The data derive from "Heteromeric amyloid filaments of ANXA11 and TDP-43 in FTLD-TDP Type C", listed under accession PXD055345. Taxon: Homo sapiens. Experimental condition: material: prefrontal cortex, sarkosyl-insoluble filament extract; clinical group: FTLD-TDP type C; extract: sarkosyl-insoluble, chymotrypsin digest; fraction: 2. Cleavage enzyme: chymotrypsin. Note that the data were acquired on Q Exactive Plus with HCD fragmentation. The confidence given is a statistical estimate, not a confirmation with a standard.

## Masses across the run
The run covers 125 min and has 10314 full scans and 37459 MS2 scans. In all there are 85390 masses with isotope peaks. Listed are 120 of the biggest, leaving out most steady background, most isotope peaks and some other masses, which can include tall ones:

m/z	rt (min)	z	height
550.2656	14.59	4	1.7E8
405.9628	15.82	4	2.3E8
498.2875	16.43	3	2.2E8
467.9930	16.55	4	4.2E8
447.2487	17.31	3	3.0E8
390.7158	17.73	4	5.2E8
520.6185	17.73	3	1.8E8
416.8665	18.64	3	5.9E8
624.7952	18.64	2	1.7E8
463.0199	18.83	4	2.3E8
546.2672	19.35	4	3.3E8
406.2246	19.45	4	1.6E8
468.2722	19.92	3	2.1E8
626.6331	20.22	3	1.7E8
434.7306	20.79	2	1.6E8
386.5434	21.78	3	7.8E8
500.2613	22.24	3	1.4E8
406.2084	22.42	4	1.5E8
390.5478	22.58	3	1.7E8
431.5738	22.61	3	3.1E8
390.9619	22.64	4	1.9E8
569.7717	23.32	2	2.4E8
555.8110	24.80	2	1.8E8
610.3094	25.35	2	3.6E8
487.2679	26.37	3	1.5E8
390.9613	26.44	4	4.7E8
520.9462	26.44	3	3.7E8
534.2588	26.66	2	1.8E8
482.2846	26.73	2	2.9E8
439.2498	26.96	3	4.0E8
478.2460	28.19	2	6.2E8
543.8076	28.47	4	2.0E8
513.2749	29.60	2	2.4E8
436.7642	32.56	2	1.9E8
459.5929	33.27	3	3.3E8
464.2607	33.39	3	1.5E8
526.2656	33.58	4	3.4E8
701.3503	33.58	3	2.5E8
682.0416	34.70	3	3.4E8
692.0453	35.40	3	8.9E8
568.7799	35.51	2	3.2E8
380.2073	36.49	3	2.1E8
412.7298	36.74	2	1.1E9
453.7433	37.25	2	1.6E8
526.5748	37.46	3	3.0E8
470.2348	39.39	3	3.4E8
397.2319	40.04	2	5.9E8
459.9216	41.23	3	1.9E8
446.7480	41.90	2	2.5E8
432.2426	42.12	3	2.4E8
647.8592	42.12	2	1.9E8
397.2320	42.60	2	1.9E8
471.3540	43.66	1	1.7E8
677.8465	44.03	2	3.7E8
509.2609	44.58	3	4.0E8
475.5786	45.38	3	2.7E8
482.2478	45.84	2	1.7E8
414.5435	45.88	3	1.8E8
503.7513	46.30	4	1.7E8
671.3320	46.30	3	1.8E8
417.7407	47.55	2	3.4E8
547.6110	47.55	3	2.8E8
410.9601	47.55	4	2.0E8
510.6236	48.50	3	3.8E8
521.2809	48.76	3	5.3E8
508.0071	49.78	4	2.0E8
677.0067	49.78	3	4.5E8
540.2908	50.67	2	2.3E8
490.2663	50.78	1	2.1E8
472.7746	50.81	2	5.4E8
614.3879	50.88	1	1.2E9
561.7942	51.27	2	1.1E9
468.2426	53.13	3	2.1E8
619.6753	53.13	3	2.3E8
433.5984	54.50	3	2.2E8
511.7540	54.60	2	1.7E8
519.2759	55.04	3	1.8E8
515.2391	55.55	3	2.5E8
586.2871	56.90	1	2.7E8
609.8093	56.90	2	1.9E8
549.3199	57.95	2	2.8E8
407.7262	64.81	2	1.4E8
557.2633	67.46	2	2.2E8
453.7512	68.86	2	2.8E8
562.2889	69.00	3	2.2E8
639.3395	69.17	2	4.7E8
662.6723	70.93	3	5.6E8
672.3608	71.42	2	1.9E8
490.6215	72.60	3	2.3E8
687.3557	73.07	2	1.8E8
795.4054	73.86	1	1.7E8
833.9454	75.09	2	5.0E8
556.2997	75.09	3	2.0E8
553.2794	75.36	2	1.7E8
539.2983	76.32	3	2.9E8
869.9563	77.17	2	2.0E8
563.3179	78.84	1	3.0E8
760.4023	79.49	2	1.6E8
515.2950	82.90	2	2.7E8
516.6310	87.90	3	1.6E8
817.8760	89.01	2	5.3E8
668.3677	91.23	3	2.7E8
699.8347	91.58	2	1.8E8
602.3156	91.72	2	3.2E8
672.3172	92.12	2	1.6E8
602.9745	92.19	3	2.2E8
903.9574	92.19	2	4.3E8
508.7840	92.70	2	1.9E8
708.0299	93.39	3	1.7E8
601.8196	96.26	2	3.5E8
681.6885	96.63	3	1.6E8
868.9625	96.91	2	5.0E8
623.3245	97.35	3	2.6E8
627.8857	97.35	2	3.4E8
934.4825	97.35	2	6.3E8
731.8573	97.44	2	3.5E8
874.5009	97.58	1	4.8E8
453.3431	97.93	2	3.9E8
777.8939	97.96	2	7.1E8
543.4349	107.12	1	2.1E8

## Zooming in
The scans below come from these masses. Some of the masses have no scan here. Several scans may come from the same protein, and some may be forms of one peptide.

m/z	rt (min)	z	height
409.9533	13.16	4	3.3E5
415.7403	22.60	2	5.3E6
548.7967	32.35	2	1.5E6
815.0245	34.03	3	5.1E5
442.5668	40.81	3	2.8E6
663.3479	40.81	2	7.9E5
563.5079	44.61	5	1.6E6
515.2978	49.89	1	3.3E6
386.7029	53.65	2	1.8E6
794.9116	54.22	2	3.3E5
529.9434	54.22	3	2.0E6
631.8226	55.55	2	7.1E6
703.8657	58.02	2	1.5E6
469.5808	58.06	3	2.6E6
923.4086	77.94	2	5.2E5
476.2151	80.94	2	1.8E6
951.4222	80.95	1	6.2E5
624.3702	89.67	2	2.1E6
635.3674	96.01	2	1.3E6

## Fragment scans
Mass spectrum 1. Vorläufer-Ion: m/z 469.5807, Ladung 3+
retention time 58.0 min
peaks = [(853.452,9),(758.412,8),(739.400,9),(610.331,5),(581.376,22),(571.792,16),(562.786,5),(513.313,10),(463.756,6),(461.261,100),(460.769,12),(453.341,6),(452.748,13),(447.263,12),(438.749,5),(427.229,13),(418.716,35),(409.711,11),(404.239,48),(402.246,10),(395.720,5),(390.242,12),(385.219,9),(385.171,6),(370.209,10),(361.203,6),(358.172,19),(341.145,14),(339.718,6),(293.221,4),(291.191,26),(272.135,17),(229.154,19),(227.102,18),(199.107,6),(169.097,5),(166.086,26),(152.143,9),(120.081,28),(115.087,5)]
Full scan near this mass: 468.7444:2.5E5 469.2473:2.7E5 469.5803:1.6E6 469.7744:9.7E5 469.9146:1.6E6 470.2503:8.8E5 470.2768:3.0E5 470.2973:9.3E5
Likeliest peptide: RKGSLESPATDVF
Estimated probability: 90%
Ion assignments:
  166.09 y1
  758.41 b7
  463.76 b9 2+
  571.79 b11 2+
  562.79 b11-H2O 2+
  120.08 F immonium

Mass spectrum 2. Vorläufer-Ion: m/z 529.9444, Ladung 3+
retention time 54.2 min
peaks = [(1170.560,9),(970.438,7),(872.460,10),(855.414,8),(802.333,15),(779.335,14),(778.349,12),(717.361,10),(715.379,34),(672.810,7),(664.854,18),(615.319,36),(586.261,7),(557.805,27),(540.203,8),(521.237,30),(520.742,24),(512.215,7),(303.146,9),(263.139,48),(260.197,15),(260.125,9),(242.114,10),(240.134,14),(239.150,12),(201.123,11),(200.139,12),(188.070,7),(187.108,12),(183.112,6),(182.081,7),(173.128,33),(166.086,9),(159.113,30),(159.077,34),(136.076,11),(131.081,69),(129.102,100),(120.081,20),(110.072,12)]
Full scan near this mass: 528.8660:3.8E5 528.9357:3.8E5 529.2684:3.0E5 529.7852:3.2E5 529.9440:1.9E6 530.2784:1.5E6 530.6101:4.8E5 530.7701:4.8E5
Likeliest peptide: SATVDQRLPEC(cam)AKL
Estimated probability: 90%
Ion assignments:
  260.20 y2
  717.36 y6
  557.81 y9 2+
  615.32 y10 2+
  664.85 y11 2+
  715.38 y12 2+
  159.08 b2
  260.13 b3
  242.11 b3-H2O
  131.08 a2

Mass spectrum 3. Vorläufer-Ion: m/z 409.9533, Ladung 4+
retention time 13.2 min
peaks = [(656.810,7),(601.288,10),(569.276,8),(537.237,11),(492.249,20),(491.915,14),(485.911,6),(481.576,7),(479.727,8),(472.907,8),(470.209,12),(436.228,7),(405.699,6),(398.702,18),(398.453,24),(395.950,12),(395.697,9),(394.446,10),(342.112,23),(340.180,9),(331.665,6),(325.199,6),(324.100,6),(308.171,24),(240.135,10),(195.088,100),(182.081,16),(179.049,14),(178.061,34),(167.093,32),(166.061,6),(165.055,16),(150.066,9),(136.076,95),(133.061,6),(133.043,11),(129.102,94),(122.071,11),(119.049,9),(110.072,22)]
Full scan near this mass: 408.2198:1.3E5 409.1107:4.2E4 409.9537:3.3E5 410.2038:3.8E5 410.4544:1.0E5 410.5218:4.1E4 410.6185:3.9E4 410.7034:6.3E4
Likeliest peptide: GHIQKDC(cam)TKVKC(cam)Y
Estimated probability: 99%
Ion assignments:
  182.08 y1
  342.11 y2
  470.21 y3
  569.28 y4
  479.73 y7 2+
  537.24 y8 2+
  601.29 y9 2+
  481.58 y11 3+
  395.70 y12 4+
  195.09 b2
  308.17 b3
  436.23 b4
  340.18 b6 2+
  485.91 b12 3+
  324.10 y2-H2O
  656.81 y10-NH3 2+
  331.67 b6-NH3 2+
  167.09 a2
  405.70 parent-NH3 4+
  110.07 H immonium
  133.04 C(cam) immonium
  136.08 Y immonium
  395.95 y12 4+ isotope

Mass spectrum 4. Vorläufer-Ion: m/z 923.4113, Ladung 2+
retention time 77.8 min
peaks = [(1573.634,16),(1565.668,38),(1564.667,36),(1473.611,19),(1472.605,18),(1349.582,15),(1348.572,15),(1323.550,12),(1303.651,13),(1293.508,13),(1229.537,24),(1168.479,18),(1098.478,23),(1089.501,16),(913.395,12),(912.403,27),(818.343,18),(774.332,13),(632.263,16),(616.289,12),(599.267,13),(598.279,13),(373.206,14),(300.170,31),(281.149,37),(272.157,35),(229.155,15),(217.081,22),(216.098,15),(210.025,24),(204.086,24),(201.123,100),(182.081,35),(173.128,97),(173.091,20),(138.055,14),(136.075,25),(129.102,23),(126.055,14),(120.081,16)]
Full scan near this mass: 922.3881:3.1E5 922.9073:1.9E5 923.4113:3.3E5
Likeliest peptide: SLATNEMWRSGDSEVY via the M+1 peak
Estimated probability: 99%
Ion assignments:
  182.08 y1
  281.15 y2
  912.40 y8
  1098.48 y9
  1229.54 y10
  1472.61 y12
  1573.63 y13
  201.12 b2
  272.16 b3
  373.21 b4
  616.29 b6
  1089.50 b9
  1348.57 b12
  1564.67 b14
  598.28 b6-H2O
  599.27 b6-NH3
  774.33 b14-NH3 2+
  173.13 a2
  173.09 int AT
  216.10 int TN
  217.08 int SE
  136.08 Y immonium
  1349.58 b12 isotope
  1473.61 y12 isotope
  1565.67 b14 isotope

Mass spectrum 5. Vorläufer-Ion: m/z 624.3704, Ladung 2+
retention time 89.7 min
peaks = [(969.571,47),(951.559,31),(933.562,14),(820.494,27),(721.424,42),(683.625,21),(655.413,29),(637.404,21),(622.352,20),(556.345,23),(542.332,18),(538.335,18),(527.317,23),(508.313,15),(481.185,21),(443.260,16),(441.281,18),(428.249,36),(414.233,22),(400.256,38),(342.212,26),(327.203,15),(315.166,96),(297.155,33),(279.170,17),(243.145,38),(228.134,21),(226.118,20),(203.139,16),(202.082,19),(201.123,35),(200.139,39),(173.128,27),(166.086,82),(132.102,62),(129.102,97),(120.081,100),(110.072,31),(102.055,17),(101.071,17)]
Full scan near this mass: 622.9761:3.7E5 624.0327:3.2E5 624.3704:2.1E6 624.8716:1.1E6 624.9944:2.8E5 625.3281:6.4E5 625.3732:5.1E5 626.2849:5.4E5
Likeliest peptide: LSNLVVNKTIF
Estimated probability: 99%
Ion assignments:
  166.09 y1
  279.17 y2
  508.31 y4
  622.35 y5
  721.42 y6
  820.49 y7
  201.12 b2
  315.17 b3
  428.25 b4
  527.32 b5
  969.57 b9
  297.16 b3-H2O
  951.56 b9-H2O
  173.13 a2
  400.26 a4
  200.14 int NL-CO
  202.08 int SN
  228.13 int NL
  243.15 int NK
  327.20 int NLV
  342.21 int VNK
  414.23 int SNLV
  441.28 int VVNK
  443.26 int VNKT
  120.08 F immonium

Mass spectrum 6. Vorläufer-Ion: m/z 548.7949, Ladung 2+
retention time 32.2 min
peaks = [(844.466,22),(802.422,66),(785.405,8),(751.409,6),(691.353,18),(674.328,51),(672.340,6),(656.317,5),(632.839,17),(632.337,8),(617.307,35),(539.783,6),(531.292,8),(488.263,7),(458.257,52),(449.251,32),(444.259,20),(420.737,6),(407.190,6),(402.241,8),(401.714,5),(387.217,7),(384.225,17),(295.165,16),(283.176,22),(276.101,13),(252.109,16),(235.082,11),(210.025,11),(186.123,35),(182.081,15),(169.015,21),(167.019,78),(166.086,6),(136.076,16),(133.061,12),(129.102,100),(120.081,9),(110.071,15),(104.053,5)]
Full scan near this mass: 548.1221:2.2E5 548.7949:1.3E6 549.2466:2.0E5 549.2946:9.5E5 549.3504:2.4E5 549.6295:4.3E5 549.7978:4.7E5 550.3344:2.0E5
Likeliest peptide: RMVTEGKIY
Estimated probability: 99%
Ion assignments:
  182.08 y1
  295.17 y2
  387.22 b3
  488.26 b4
  617.31 b5
  674.33 b6
  802.42 b7
  401.71 b7 2+
  458.26 b8 2+
  656.32 b6-H2O
  449.25 b8-H2O 2+
  539.78 parent-H2O 2+
  104.05 M immonium
  136.08 Y immonium

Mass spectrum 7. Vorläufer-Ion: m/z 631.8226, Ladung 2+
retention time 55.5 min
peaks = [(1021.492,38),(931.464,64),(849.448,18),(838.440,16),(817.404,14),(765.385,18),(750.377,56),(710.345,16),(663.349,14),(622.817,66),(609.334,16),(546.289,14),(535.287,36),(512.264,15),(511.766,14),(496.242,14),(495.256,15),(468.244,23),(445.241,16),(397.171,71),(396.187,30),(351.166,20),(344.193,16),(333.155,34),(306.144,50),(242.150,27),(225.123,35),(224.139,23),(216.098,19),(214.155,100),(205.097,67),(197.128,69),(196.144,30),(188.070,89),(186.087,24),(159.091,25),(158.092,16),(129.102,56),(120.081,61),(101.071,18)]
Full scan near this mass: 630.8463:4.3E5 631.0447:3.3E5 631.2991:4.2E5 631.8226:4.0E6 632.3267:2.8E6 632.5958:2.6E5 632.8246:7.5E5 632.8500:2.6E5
Likeliest peptide: QLGDVSQKTTW
Estimated probability: 99%
Ion assignments:
  205.10 y1
  306.14 y2
  535.29 y4
  663.35 y5
  750.38 y6
  849.45 y7
  1021.49 y9
  242.15 b2
  224.14 b2-H2O
  225.12 b2-NH3
  396.19 b4-H2O
  397.17 b4-NH3
  495.26 b5-H2O
  496.24 b5-NH3
  710.35 b7-H2O
  838.44 b8-H2O
  101.07 a1
  214.16 a2
  622.82 parent-H2O 2+
  216.10 int SQ
  344.19 int SQK
  445.24 int SQKT
  159.09 W immonium

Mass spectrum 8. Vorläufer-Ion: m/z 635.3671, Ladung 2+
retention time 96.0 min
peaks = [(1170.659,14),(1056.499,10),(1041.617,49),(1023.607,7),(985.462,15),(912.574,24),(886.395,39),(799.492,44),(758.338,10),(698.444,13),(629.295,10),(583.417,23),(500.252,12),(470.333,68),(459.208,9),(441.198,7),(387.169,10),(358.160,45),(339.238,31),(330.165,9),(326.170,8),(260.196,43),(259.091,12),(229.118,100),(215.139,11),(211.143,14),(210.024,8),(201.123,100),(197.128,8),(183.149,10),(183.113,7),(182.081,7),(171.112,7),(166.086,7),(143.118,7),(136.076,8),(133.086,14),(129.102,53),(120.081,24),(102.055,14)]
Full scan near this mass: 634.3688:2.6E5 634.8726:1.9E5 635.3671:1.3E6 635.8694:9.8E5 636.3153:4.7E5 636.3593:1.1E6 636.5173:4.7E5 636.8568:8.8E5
Likeliest peptide: VEEITDLPIKL
Estimated probability: 99%
Ion assignments:
  260.20 y2
  470.33 y4
  583.42 y5
  698.44 y6
  799.49 y7
  912.57 y8
  1041.62 y9
  1170.66 y10
  229.12 b2
  358.16 b3
  1023.61 y9-H2O
  201.12 a2
  330.17 a3
  183.15 int LP-CO
  197.13 int IT-H2O
  211.14 int LP
  215.14 int IT
  259.09 int EE
  326.17 int DLP
  339.24 int PIK
  459.21 int EITD
  102.06 E immonium

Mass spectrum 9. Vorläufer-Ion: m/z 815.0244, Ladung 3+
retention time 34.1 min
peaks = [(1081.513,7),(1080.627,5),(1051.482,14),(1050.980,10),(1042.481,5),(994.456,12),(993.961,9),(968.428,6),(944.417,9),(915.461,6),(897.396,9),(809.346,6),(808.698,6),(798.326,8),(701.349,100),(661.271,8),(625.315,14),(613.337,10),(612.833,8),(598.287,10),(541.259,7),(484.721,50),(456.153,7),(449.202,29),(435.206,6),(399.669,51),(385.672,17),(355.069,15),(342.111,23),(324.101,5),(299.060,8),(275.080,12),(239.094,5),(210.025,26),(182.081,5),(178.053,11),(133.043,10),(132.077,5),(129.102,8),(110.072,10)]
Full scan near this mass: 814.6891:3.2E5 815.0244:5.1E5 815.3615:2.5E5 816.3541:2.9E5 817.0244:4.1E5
Likeliest peptide: RC(cam)GETGHVAINC(cam)SKTSEVNC(cam)Y via the M+1 peak
Estimated probability: 99%
Ion assignments:
  182.08 y1
  342.11 y2
  456.15 y3
  661.27 b6
  798.33 b7
  399.67 b7 2+
  897.40 b8
  449.20 b8 2+
  968.43 b9
  484.72 b9 2+
  1081.51 b10
  541.26 b10 2+
  598.29 b11 2+
  944.42 b17 2+
  993.96 b18 2+
  1050.98 b19 2+
  324.10 y2-H2O
  808.70 parent-H2O 3+
  275.08 int NC(cam)
  110.07 H immonium
  133.04 C(cam) immonium
  994.46 b18 2+ isotope
  1051.48 b19 2+ isotope

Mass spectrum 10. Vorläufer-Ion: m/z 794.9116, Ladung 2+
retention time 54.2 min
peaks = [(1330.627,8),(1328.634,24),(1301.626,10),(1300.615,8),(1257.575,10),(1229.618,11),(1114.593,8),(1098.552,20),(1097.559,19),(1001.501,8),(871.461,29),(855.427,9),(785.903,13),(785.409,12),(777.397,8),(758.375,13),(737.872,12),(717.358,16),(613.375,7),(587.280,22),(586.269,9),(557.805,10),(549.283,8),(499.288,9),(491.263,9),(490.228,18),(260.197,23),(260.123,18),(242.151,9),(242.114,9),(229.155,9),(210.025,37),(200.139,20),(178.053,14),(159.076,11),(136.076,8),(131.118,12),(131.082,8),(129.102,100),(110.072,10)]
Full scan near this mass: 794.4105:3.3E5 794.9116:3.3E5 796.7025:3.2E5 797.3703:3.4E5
Likeliest peptide: SATVDQRLPEC(cam)AKL via the M+1 peak
Estimated probability: 99%
Ion assignments:
  260.20 y2
  491.26 y4
  717.36 y6
  1114.59 y9
  557.81 y9 2+
  1229.62 y10
  159.08 b2
  260.12 b3
  758.38 b7
  871.46 b8
  1097.56 b10
  549.28 b10 2+
  1257.58 b11
  1328.63 b12
  242.11 b3-H2O
  131.08 a2
  785.41 parent-H2O 2+
  785.90 parent-NH3 2+
  200.14 int AK

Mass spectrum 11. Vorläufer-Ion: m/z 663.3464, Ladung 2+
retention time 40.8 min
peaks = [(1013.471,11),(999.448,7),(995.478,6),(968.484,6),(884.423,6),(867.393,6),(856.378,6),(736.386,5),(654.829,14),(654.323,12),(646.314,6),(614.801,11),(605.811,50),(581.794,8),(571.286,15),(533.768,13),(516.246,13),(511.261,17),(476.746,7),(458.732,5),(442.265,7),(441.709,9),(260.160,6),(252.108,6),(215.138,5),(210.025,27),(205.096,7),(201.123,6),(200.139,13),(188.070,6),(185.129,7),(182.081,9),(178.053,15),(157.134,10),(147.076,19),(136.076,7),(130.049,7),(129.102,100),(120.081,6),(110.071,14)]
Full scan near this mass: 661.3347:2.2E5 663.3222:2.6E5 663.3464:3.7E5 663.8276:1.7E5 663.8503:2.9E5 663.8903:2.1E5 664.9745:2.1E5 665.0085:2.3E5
Likeliest peptide: IAKEEMIHNLQ
Estimated probability: 99%
Ion assignments:
  147.08 y1
  260.16 y2
  511.26 y4
  884.42 y7
  1013.47 y8
  571.29 y9 2+
  185.13 b2
  442.27 b4
  476.75 b8 2+
  533.77 b9 2+
  130.05 y1-NH3
  867.39 y7-NH3
  581.79 b10-NH3 2+
  157.13 a2
  654.83 parent-NH3 2+
  110.07 H immonium

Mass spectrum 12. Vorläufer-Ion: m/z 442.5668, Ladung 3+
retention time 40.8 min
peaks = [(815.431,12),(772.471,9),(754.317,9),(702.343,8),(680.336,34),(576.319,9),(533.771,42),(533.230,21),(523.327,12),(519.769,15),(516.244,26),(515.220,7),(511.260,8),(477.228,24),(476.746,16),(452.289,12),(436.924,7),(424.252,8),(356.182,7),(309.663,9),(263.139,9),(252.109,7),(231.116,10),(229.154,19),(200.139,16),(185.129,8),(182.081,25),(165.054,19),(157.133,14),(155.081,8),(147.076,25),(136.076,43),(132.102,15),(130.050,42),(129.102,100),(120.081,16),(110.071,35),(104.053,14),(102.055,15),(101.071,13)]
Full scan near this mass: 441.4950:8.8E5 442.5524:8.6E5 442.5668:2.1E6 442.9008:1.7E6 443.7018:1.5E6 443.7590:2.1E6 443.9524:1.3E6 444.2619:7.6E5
The same neutral mass as scan 11, at another charge and at about the same time. The peaks in common include scan 11's b2, b8 2+, b9 2+, y1 and y4.
Likeliest peptide: IAKEEMIHNLQ
Estimated probability: 99%
Ion assignments:
  147.08 y1
  511.26 y4
  185.13 b2
  702.34 b6
  815.43 b7
  476.75 b8 2+
  533.77 b9 2+
  130.05 y1-NH3
  424.25 b4-H2O
  157.13 a2
  101.07 Q immonium
  102.06 E immonium
  104.05 M immonium
  110.07 H immonium

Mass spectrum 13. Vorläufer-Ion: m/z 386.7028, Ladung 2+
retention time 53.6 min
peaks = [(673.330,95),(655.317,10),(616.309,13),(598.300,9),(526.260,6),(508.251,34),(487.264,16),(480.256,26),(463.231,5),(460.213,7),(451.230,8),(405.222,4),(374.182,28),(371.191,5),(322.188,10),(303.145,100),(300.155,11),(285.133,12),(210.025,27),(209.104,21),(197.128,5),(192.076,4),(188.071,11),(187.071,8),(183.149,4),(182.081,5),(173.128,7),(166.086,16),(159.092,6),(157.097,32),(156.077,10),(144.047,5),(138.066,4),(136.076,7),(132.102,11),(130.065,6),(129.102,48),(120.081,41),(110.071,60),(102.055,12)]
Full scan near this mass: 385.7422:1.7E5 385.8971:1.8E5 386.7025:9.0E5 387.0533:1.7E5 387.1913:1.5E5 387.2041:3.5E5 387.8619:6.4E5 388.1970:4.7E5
Likeliest peptide: VGELAHF
Estimated probability: 98%
Ion assignments:
  166.09 y1
  303.15 y2
  374.18 y3
  487.26 y4
  616.31 y5
  673.33 y6
  157.10 b2
  285.13 y2-H2O
  598.30 y5-H2O
  655.32 y6-H2O
  129.10 a2
  187.07 int GE
  209.10 int AH
  300.16 int GEL
  322.19 int LAH
  371.19 int GELA
  451.23 int ELAH
  102.06 E immonium
  110.07 H immonium
  120.08 F immonium

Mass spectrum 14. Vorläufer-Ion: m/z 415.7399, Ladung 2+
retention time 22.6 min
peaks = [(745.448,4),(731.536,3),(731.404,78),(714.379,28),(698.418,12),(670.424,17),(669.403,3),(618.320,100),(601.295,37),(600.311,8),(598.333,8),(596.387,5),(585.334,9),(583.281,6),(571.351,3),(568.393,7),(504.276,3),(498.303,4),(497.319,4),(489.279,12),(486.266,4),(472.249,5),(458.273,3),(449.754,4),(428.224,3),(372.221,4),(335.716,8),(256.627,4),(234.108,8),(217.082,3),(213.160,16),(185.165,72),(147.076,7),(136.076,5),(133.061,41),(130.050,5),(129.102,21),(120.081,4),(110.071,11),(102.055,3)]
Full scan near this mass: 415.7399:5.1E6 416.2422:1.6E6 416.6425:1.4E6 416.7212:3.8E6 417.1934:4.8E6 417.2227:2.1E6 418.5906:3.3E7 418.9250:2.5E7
Likeliest peptide: VLERSLN
Estimated probability: 99%
Ion assignments:
  133.06 y1
  489.28 y4
  618.32 y5
  731.40 y6
  213.16 b2
  498.30 b4
  585.33 b5
  698.42 b6
  472.25 y4-NH3
  600.31 y5-H2O
  601.30 y5-NH3
  714.38 y6-NH3
  185.17 a2
  670.42 a6
  486.27 int LERS
  102.06 E immonium

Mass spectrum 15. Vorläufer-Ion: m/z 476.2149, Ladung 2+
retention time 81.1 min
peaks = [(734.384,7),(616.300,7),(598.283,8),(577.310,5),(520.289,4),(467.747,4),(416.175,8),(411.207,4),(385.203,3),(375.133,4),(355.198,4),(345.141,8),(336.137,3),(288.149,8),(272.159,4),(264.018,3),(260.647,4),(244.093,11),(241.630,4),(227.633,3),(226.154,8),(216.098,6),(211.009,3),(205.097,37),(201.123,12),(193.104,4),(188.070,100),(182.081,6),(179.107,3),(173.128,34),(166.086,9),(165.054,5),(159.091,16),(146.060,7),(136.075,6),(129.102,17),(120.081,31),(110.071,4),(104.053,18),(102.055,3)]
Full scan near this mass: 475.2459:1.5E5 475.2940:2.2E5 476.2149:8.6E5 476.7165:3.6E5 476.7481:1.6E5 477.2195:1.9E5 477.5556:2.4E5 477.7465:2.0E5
Likeliest peptide: SLATNEMW
Estimated probability: 99%
Ion assignments:
  205.10 y1
  336.14 y2
  201.12 b2
  272.16 b3
  355.20 b4-H2O
  598.28 b6-H2O
  173.13 a2
  345.14 int TNE
  375.13 int NEM
  416.18 int ATNE
  102.06 E immonium
  104.05 M immonium
  159.09 W immonium

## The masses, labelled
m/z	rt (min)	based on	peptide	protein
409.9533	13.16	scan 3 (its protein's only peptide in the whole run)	GHIQKDC(cam)TKVKC(cam)Y	CNBP (rests on one peptide)
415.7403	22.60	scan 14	VLERSLN	SSBP1
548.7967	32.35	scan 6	RMVTEGKIY	PSMD12
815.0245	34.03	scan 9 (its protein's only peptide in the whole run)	RC(cam)GETGHVAINC(cam)SKTSEVNC(cam)Y via the M+1 peak	CNBP (rests on one peptide)
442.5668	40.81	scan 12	IAKEEMIHNLQ	PSMD12
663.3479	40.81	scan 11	IAKEEMIHNLQ	PSMD12
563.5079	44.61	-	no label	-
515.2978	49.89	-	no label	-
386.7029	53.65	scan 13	VGELAHF	NPTX1
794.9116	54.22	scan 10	SATVDQRLPEC(cam)AKL via the M+1 peak	PSMD12
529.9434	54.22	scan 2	SATVDQRLPEC(cam)AKL	PSMD12
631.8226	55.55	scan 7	QLGDVSQKTTW	SSBP1
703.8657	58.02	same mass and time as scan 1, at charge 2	RKGSLESPATDVF	PSMD12
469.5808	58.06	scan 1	RKGSLESPATDVF	PSMD12
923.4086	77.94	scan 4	SLATNEMWRSGDSEVY via the M+1 peak	SSBP1
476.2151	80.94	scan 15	SLATNEMW	SSBP1
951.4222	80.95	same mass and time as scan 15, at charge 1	SLATNEMW	SSBP1
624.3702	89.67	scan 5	LSNLVVNKTIF	PSMD12
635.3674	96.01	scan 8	VEEITDLPIKL	PSMD12

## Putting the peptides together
- Scans 1, 2, 5, 6, 8, 10, 11 and 12: 6 peptides of 26S proteasome non-ATPase regulatory subunit 12 (PSMD12, O00232). These scans cover residues 21-34, 112-122, 129-137, 329-341, 393-403 and 446-456 of its 456 residues.
- Scans 3 and 9: 2 peptides of CCHC-type zinc finger nucleic acid binding protein (CNBP, P62633). These scans cover residues 126-159 of its 177 residues.
- Scans 4, 7, 14 and 15: 4 peptides of Single-stranded DNA-binding protein, mitochondrial (SSBP1, Q04837). These scans cover residues 25-31 and 58-84 of its 148 residues.